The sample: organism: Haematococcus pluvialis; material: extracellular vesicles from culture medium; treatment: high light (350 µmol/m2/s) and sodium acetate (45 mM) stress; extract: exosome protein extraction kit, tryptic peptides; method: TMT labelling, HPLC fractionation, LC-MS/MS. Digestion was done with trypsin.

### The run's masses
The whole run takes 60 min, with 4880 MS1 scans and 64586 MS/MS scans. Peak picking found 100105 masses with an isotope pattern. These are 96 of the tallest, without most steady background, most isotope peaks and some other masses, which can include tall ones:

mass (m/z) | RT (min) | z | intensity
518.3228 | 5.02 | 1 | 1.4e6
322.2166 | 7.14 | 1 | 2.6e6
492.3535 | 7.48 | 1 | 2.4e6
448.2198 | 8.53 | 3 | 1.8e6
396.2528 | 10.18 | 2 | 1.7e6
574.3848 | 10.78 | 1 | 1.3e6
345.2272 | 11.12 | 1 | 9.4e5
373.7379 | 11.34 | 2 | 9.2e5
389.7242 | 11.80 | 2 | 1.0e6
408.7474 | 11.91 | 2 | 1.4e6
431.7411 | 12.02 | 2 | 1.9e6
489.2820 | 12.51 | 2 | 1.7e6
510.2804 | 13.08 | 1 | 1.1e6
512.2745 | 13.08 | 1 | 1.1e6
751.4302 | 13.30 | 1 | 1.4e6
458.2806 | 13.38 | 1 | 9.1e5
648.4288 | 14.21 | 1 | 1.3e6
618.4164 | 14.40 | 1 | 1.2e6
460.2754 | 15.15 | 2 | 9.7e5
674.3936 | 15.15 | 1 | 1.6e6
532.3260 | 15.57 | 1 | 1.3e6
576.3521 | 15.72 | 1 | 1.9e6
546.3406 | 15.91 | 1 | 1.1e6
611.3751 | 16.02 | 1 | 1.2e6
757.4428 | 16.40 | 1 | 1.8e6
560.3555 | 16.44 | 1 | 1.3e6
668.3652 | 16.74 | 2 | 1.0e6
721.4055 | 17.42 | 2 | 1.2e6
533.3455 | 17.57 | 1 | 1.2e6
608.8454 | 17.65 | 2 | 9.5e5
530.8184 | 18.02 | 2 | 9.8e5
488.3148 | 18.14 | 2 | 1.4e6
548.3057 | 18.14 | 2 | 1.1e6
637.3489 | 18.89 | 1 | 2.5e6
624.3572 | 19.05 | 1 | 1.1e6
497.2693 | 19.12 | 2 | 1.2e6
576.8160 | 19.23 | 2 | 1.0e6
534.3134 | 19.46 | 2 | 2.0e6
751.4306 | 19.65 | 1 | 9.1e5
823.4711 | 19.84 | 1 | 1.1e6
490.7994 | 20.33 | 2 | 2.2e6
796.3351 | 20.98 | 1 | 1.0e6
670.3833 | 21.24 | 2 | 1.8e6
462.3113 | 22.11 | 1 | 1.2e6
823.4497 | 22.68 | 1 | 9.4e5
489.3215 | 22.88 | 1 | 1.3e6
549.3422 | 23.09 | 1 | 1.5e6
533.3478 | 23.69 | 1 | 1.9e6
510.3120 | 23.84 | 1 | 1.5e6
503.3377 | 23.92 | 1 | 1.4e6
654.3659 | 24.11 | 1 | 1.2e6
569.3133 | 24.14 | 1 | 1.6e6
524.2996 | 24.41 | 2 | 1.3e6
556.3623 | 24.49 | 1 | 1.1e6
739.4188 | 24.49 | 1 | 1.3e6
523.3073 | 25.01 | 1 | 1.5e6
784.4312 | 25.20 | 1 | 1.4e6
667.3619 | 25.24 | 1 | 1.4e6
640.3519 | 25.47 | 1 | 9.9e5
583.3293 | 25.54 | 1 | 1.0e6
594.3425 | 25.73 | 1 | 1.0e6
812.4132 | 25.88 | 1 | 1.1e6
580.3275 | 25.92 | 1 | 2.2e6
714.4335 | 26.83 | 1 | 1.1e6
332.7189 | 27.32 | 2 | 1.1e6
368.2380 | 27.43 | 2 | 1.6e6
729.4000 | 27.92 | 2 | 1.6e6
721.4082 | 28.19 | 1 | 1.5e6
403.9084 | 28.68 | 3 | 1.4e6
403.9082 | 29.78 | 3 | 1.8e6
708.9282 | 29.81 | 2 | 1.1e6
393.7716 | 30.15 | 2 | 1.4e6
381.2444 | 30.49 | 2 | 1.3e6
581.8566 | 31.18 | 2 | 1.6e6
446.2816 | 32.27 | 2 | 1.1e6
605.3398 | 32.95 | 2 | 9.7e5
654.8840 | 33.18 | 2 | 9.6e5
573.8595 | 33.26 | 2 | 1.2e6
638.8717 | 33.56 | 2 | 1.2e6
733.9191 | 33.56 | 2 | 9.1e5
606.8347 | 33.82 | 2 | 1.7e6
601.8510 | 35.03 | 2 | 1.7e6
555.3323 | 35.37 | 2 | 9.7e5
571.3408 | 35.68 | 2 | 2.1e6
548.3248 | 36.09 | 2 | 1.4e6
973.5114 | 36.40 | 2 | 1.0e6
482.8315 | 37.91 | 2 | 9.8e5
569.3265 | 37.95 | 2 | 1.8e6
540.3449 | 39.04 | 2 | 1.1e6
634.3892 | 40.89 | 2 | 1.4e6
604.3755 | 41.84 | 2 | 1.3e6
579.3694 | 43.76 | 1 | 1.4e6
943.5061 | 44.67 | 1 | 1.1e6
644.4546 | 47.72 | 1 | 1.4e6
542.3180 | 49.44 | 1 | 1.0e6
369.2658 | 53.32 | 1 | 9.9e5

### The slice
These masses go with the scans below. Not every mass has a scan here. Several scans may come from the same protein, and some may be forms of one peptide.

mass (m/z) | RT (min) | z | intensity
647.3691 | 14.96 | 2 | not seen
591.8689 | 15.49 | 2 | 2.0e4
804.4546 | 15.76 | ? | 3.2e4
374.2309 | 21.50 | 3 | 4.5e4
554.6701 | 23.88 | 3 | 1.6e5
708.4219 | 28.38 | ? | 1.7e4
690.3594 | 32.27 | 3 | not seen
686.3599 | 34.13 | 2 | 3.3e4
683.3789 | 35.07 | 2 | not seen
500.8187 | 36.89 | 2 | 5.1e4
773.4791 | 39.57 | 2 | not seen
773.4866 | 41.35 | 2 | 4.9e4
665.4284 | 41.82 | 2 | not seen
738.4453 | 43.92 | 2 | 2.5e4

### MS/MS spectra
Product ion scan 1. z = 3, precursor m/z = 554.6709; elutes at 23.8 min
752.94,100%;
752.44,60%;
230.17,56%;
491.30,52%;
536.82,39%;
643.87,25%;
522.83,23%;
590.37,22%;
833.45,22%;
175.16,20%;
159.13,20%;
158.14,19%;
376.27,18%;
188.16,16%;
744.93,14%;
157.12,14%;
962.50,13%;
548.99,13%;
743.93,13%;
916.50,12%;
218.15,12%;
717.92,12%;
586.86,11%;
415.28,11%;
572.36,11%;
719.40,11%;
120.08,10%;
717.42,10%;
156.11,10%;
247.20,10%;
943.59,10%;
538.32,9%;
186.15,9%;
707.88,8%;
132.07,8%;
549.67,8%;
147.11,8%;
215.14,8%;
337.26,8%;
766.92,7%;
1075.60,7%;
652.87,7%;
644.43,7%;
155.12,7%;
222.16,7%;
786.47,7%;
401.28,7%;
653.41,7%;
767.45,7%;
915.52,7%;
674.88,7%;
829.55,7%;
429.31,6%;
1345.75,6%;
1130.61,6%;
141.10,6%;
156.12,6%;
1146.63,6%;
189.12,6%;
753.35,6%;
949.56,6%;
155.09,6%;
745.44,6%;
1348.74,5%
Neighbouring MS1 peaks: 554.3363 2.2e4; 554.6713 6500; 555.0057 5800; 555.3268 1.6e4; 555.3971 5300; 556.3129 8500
Peptide candidates:
1. [TMT6plex]-K[TMT6plex]LENEVDK[TMT6plex], 99%
Source protein: SPX domain-containing protein (HaLaN_24486, A0A699ZV66, Haematococcus lacustris)
Annotation: 376.27 [y1], 491.30 [y2], 590.37 [y3], 719.40 [y4], 833.45 [y5], 962.50 [y6], 1075.60 [y7], 829.55 [b3], 415.28 [b3^2], 943.59 [b4], 536.82 [b5^2], 643.87 [b7^2], 572.36 [y3-H2O], 548.99 [precursor-NH3^3], 230.17 [tag ion]

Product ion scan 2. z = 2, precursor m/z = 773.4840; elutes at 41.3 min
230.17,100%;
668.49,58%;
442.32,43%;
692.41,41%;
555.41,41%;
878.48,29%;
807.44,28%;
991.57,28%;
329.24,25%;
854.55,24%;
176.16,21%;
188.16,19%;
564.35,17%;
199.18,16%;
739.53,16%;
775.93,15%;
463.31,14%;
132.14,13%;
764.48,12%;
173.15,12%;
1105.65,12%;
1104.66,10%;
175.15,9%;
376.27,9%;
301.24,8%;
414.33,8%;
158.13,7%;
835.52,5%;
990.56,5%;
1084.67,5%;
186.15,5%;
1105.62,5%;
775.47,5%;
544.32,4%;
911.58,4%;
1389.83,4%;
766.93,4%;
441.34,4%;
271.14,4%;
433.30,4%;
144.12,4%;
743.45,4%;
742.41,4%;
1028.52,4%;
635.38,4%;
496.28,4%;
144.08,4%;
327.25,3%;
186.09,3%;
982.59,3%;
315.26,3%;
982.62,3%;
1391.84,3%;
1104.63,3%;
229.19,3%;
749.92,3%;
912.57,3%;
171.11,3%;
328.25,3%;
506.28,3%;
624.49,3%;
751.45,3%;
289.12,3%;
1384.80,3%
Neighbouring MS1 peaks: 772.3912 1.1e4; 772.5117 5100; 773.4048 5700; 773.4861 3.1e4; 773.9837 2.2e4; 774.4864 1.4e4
Peptide candidates:
1. [TMT6plex]-VLIIADGATSK[TMT6plex], 99%
Source protein: FAD_binding_3 domain-containing protein (HaLaN_25581, A0A699ZYU3, Haematococcus lacustris)
Annotation: 376.27 [y1], 463.31 [y2], 564.35 [y3], 635.38 [y4], 692.41 [y5], 807.44 [y6], 878.48 [y7], 991.57 [y8], 496.28 [y8^2], 1104.66 [y9], 329.24 [b1], 442.32 [b2], 555.41 [b3], 668.49 [b4], 739.53 [b5], 854.55 [b6], 911.58 [b7], 982.62 [b8], 544.32 [y9-NH3^2], 301.24 [a1], 414.33 [a2], 764.48 [precursor-H2O^2], 230.17 [tag ion]

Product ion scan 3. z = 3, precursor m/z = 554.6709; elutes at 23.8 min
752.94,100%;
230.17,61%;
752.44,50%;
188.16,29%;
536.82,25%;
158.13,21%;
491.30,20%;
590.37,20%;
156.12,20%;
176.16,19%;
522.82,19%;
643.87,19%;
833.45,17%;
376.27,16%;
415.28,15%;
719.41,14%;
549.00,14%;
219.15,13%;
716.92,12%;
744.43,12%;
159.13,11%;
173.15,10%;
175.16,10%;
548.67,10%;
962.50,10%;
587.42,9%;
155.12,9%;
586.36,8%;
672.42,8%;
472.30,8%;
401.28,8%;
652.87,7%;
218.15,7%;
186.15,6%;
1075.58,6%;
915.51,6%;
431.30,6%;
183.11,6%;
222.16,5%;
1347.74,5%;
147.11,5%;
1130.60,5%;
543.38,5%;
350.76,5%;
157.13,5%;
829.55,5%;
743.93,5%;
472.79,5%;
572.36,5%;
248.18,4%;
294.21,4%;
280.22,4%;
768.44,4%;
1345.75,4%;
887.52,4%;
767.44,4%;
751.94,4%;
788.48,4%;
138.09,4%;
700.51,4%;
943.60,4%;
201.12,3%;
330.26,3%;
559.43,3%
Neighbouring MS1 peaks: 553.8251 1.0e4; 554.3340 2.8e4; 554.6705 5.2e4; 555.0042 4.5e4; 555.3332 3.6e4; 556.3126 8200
The same precursor as scan 1 and at about the same time. The peaks in common include that scan's b7^2, y1, y2, y3, y4, y5, y6 and y7.
Peptide candidates:
1. [TMT6plex]-K[TMT6plex]LENEVDK[TMT6plex], 99%
Source protein: SPX domain-containing protein (HaLaN_24486, A0A699ZV66, Haematococcus lacustris)
Annotation: 376.27 [y1], 491.30 [y2], 590.37 [y3], 719.41 [y4], 833.45 [y5], 962.50 [y6], 1075.58 [y7], 587.42 [b1], 294.21 [b1^2], 700.51 [b2], 350.76 [b2^2], 829.55 [b3], 415.28 [b3^2], 943.60 [b4], 472.30 [b4^2], 536.82 [b5^2], 586.36 [b6^2], 643.87 [b7^2], 572.36 [y3-H2O], 559.43 [a1], 548.67 [precursor-H2O^3], 549.00 [precursor-NH3^3], 230.17 [tag ion]

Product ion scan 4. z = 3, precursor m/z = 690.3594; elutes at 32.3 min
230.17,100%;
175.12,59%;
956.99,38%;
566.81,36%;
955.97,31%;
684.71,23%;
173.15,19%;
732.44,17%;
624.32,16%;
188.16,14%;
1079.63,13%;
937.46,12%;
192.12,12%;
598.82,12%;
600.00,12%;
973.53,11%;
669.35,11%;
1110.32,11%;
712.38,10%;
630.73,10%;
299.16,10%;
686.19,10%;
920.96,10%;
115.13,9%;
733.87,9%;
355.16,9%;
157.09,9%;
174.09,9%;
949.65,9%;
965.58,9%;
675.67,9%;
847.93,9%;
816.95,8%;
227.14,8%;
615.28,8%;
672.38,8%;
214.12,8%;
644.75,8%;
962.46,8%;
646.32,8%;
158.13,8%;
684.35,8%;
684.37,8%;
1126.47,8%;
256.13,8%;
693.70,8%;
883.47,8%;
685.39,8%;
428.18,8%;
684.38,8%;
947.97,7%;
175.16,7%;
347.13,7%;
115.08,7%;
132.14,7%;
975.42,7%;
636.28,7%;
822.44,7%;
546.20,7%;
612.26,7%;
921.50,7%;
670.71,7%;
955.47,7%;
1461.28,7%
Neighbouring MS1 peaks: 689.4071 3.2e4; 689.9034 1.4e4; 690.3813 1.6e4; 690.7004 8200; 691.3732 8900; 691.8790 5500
Peptide candidates:
1. [TMT6plex]-FSC[Carbamidomethyl]VVDK[TMT6plex]ENVEER, 30%
2. another sequence or form, 70%
Source protein: Clp ATPase C-terminal domain-containing protein (HaLaN_20382, A0A699ZNY7, Haematococcus lacustris), if the peptide is right
Annotation: 175.12 [y1], 646.32 [y5], 566.81 [y7^2], 624.32 [y8^2], 822.44 [b5], 937.46 [b6], 712.38 [b8^2], 883.47 [b11^2], 947.97 [b12^2], 684.35 [precursor-H2O^3], 347.13 [int. SC[Carbamidomethyl]V], 230.17 [tag ion]

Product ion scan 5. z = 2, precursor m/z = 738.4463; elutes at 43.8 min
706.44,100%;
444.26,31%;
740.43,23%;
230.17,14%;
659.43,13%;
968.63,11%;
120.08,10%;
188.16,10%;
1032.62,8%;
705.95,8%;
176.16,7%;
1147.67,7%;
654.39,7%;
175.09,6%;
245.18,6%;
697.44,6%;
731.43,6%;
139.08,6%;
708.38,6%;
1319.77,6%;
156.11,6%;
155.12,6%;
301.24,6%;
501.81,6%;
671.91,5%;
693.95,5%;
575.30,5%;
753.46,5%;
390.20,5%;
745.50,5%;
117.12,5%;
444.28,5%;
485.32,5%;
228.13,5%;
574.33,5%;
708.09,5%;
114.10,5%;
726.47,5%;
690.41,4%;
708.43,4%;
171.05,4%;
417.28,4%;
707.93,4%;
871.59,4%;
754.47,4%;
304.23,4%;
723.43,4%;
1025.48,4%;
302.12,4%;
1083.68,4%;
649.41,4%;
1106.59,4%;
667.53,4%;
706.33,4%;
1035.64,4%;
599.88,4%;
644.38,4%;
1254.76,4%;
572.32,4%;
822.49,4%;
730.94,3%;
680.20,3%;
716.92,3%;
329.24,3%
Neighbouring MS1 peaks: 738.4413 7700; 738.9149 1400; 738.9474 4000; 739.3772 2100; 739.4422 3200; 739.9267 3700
Peptide candidates:
1. [TMT6plex]-VDPLVSLM[Oxidation]K[TMT6plex], 95%
Source protein: AAA domain-containing protein (HaLaN_31869, A0A6A0AIR2, Haematococcus lacustris)
Annotation: 723.43 [y4], 822.49 [y5], 1032.62 [y7], 1147.67 [y8], 574.33 [y8^2], 329.24 [b1], 444.26 [b2], 654.39 [b4], 753.46 [b5], 968.63 [y7-CH4SO], 301.24 [a1], 706.44 [precursor-CH4SO^2], 230.17 [tag ion]

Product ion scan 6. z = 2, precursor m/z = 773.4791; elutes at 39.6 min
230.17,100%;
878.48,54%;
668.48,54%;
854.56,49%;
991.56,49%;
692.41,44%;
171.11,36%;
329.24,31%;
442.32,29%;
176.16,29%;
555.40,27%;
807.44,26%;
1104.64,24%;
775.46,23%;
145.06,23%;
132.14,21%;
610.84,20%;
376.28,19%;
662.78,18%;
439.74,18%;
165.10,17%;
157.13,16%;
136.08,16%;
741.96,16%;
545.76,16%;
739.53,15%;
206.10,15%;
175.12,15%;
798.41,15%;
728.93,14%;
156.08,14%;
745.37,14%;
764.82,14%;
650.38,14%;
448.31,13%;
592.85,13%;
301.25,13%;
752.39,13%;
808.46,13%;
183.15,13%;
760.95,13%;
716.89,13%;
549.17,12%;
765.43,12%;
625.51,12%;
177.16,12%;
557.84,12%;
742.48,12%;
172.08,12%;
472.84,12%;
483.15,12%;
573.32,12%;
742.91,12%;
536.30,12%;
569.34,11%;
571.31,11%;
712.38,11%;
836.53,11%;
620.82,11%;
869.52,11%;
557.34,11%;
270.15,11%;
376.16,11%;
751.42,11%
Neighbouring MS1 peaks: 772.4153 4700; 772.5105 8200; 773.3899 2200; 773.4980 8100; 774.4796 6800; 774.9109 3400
The same precursor as scan 2, but 2 min earlier. The peaks in common include that scan's b5, b6, y1, y5, y6, y7, y8 and y9.
Peptide candidates:
1. [TMT6plex]-VLIIADGATSK[TMT6plex], 99%
Source protein: FAD_binding_3 domain-containing protein (HaLaN_25581, A0A699ZYU3, Haematococcus lacustris)
Annotation: 376.28 [y1], 692.41 [y5], 807.44 [y6], 878.48 [y7], 439.74 [y7^2], 991.56 [y8], 1104.64 [y9], 329.24 [b1], 442.32 [b2], 555.40 [b3], 668.48 [b4], 739.53 [b5], 854.56 [b6], 836.53 [b6-H2O], 301.25 [a1], 230.17 [tag ion]

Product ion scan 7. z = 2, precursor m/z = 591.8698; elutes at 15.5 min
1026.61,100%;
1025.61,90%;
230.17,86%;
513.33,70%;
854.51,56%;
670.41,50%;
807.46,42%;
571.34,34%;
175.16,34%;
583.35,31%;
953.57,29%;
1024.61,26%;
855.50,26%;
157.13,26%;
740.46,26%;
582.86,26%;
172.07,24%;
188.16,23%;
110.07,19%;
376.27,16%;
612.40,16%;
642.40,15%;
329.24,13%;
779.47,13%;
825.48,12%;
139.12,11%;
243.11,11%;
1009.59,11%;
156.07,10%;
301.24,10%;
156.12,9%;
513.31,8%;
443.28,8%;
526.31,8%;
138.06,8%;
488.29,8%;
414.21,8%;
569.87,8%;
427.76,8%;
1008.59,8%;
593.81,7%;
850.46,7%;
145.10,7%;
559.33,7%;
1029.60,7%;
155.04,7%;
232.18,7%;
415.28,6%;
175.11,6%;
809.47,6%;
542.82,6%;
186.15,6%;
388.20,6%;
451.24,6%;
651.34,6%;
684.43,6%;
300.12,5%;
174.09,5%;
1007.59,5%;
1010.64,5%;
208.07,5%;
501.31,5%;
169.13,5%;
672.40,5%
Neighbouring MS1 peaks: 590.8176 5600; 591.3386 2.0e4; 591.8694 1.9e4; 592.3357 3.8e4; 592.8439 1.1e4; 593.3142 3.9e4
Peptide candidates:
1. [TMT6plex]-VNGAVHK[TMT6plex], 85%
2. another sequence or form, 15%
Source protein: 60S ribosomal protein L21-1 (HaLaN_21192, A0A699ZXY8, Haematococcus lacustris)
Annotation: 376.27 [y1], 513.33 [y2], 612.40 [y3], 740.46 [y5], 854.51 [y6], 427.76 [y6^2], 329.24 [b1], 443.28 [b2], 571.34 [b4], 670.41 [b5], 807.46 [b6], 301.24 [a1], 415.28 [a2], 779.47 [a6], 582.86 [precursor-H2O^2], 583.35 [precursor-NH3^2], 243.11 [int. NGA], 110.07 [immonium H], 230.17 [tag ion]

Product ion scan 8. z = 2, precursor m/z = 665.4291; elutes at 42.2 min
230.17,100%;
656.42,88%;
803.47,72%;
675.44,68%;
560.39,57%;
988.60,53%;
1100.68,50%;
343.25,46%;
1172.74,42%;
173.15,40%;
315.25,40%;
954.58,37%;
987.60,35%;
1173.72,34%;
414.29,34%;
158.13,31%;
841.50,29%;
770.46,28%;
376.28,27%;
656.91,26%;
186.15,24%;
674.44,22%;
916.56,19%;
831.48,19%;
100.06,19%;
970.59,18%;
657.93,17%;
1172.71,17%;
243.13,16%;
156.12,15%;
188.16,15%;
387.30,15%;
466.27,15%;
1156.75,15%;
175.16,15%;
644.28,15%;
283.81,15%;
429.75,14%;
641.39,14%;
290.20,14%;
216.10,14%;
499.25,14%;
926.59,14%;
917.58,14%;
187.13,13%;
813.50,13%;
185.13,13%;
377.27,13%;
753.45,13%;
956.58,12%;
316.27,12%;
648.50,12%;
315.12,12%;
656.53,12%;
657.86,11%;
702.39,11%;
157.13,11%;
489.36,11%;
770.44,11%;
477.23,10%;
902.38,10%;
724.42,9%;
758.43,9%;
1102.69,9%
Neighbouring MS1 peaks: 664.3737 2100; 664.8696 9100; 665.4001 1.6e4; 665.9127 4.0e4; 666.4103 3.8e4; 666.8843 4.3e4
Peptide candidates:
1. [TMT6plex]-LALENALK[TMT6plex], 99%
Source protein: diacylglycerol O-acyltransferase (A0A872ZLT6, Haematococcus lacustris)
Annotation: 376.28 [y1], 489.36 [y2], 560.39 [y3], 674.44 [y4], 803.47 [y5], 916.56 [y6], 987.60 [y7], 343.25 [b1], 414.29 [b2], 656.42 [b4], 770.46 [b5], 841.50 [b6], 954.58 [b7], 315.25 [a1], 813.50 [a6], 656.91 [precursor-NH3^2], 230.17 [tag ion]

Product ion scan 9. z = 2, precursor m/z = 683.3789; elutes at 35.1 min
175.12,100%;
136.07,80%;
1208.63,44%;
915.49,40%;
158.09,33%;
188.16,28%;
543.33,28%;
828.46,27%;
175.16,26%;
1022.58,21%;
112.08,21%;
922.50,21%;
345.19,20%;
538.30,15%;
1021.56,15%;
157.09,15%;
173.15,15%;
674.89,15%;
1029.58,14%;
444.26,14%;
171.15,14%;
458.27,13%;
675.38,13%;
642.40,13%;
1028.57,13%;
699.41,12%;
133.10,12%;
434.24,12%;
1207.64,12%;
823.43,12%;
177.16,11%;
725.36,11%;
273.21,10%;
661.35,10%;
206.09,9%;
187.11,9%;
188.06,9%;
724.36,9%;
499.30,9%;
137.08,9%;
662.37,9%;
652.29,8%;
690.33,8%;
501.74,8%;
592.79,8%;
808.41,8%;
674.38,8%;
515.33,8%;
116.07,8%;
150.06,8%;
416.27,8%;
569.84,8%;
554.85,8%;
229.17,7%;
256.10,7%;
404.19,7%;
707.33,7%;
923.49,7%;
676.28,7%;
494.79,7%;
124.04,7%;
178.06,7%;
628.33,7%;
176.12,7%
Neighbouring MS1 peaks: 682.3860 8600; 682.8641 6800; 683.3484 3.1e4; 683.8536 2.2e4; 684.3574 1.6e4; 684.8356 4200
Peptide candidates:
1. [TMT6plex]-DVVVGESLYR, 99%
Source protein: diacylglycerol O-acyltransferase (A0A872ZLT6, Haematococcus lacustris)
Annotation: 175.12 [y1], 538.30 [y4], 724.36 [y6], 823.43 [y7], 922.50 [y8], 1021.56 [y9], 345.19 [b1], 444.26 [b2], 543.33 [b3], 642.40 [b4], 699.41 [b5], 828.46 [b6], 915.49 [b7], 1028.57 [b8], 158.09 [y1-NH3], 434.24 [y3-NH3], 707.33 [y6-NH3], 416.27 [a2], 515.33 [a3], 674.38 [precursor-H2O^2], 157.09 [int. VG], 112.08 [immonium R-NH3], 136.07 [immonium Y], 1029.58 [b8 iso1]

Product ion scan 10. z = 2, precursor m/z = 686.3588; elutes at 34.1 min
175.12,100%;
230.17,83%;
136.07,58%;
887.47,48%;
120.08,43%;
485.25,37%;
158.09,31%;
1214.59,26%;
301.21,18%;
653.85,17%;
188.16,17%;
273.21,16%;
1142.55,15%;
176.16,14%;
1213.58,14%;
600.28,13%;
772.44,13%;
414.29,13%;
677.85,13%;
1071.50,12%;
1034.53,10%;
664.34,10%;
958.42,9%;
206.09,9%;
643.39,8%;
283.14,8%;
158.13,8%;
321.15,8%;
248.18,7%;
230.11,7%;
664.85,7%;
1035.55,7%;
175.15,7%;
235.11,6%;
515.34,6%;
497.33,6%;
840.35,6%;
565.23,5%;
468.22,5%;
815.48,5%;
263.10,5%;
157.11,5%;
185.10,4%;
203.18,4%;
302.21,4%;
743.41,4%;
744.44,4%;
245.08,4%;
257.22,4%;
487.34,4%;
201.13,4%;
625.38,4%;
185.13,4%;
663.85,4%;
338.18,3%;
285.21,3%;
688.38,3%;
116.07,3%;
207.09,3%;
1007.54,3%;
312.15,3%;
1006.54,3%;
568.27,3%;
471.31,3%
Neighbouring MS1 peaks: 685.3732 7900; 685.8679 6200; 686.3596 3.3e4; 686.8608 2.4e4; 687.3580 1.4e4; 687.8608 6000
Peptide candidates:
1. [TMT6plex]-ALTQEDFYR, 99%
Source protein: Clp ATPase C-terminal domain-containing protein (HaLaN_20382, A0A699ZNY7, Haematococcus lacustris)
Annotation: 175.12 [y1], 338.18 [y2], 485.25 [y3], 600.28 [y4], 958.42 [y7], 1071.50 [y8], 301.21 [b1], 414.29 [b2], 515.34 [b3], 643.39 [b4], 772.44 [b5], 887.47 [b6], 1034.53 [b7], 157.11 [y1-H2O], 158.09 [y1-NH3], 321.15 [y2-NH3], 468.22 [y3-NH3], 840.35 [y6-NH3], 497.33 [b3-H2O], 625.38 [b4-H2O], 273.21 [a1], 487.34 [a3], 744.44 [a5], 1006.54 [a7], 677.85 [precursor-NH3^2], 230.11 [int. TQ], 235.11 [int. DF-CO], 245.08 [int. ED], 263.10 [int. DF], 120.08 [immonium F], 136.07 [immonium Y], 230.17 [tag ion], 1007.54 [a7 iso1]

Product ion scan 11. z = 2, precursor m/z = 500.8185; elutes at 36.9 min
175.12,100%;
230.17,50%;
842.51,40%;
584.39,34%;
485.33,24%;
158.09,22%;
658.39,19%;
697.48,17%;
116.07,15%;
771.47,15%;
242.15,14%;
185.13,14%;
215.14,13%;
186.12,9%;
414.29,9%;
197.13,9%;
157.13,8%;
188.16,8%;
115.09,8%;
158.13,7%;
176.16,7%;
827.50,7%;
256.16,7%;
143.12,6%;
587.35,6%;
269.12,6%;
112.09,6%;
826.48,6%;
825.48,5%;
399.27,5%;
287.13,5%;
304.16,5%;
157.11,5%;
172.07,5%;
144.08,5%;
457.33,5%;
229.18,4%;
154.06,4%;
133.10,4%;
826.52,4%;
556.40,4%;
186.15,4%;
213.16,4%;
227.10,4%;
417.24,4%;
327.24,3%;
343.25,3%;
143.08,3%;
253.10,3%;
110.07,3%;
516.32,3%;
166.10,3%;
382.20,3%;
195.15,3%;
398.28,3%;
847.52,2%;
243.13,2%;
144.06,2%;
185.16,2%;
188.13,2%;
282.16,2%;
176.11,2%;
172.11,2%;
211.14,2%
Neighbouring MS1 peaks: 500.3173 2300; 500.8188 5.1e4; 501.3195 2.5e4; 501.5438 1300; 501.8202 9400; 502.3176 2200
Peptide candidates:
1. [TMT6plex]-LAAVLER, 90%
Source protein: Clp ATPase C-terminal domain-containing protein (HaLaN_20382, A0A699ZNY7, Haematococcus lacustris)
Annotation: 175.12 [y1], 304.16 [y2], 417.24 [y3], 516.32 [y4], 587.35 [y5], 658.39 [y6], 343.25 [b1], 414.29 [b2], 485.33 [b3], 584.39 [b4], 697.48 [b5], 826.52 [b6], 157.11 [y1-H2O], 158.09 [y1-NH3], 287.13 [y2-NH3], 457.33 [a3], 556.40 [a4], 115.09 [int. AA-CO], 143.08 [int. AA], 185.16 [int. VL-CO], 213.16 [int. VL], 242.15 [int. AAV], 112.09 [immonium R-NH3], 230.17 [tag ion]

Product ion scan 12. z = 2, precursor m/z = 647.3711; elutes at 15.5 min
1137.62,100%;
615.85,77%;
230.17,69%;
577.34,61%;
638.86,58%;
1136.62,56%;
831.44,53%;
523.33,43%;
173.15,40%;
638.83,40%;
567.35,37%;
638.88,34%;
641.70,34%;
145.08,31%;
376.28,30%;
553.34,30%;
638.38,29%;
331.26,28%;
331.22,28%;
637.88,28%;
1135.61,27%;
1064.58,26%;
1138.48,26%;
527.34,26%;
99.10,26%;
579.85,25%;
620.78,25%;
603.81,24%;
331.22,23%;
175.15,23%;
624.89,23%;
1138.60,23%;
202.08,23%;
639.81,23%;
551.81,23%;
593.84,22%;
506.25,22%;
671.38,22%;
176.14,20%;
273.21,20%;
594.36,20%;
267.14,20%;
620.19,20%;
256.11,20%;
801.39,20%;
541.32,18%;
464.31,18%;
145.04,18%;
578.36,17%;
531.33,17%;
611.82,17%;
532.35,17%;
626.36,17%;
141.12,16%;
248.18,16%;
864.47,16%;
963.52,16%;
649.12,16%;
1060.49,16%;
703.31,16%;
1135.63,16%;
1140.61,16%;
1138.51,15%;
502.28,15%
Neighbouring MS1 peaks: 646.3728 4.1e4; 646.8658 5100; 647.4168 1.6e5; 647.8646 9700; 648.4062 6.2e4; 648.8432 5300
Peptide candidates:
1. [TMT6plex]-TVESAGGSK[TMT6plex], 98%
Source protein: FAD_binding_3 domain-containing protein (HaLaN_25581, A0A699ZYU3, Haematococcus lacustris)
Annotation: 376.28 [y1], 577.34 [y4], 864.47 [y7], 963.52 [y8], 331.22 [b1], 831.44 [b7], 541.32 [b3-H2O], 531.33 [a3], 638.38 [precursor-H2O^2], 638.86 [precursor-NH3^2], 230.17 [tag ion], 638.88 [precursor-H2O^2 iso1]

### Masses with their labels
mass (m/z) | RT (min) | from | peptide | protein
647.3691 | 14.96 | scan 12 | [TMT6plex]-TVESAGGSK[TMT6plex] | FAD_binding_3 domain-containing protein (A0A699ZYU3)
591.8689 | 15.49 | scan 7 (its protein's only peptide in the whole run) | [TMT6plex]-VNGAVHK[TMT6plex] | 60S ribosomal protein L21-1 (A0A699ZXY8) (rests on one peptide)
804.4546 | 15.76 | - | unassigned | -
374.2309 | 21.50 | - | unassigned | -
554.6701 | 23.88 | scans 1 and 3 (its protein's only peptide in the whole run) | [TMT6plex]-K[TMT6plex]LENEVDK[TMT6plex] | SPX domain-containing protein (A0A699ZV66) (rests on one peptide)
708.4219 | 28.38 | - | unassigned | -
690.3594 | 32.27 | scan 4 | [TMT6plex]-FSC[Carbamidomethyl]VVDK[TMT6plex]ENVEER (only a guess) | Clp ATPase C-terminal domain-containing protein (A0A699ZNY7), if the peptide is right
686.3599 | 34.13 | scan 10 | [TMT6plex]-ALTQEDFYR | Clp ATPase C-terminal domain-containing protein (A0A699ZNY7)
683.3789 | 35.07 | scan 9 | [TMT6plex]-DVVVGESLYR | diacylglycerol O-acyltransferase (A0A872ZLT6)
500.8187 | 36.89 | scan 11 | [TMT6plex]-LAAVLER | Clp ATPase C-terminal domain-containing protein (A0A699ZNY7)
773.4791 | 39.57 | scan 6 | [TMT6plex]-VLIIADGATSK[TMT6plex] | FAD_binding_3 domain-containing protein (A0A699ZYU3)
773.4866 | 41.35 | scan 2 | [TMT6plex]-VLIIADGATSK[TMT6plex] | FAD_binding_3 domain-containing protein (A0A699ZYU3)
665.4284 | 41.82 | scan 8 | [TMT6plex]-LALENALK[TMT6plex] | diacylglycerol O-acyltransferase (A0A872ZLT6)
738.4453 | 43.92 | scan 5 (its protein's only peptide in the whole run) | [TMT6plex]-VDPLVSLM[Oxidation]K[TMT6plex] | AAA domain-containing protein (A0A6A0AIR2) (rests on one peptide)

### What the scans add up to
- Scans 2, 6 and 12: 2 peptides of FAD_binding_3 domain-containing protein (HaLaN_25581, A0A699ZYU3, Haematococcus lacustris). These scans cover residues 25-33 and 38-48 of its 128 residues.
- Scans 8 and 9: 2 peptides of diacylglycerol O-acyltransferase (A0A872ZLT6, Haematococcus lacustris). These scans cover residues 61-70 and 377-384 of its 828 residues.
- Scans 10 and 11: 2 peptides of Clp ATPase C-terminal domain-containing protein (HaLaN_20382, A0A699ZNY7, Haematococcus lacustris). These scans cover residues 141-149 and 202-208 of its 269 residues. Scan 4 may belong here too.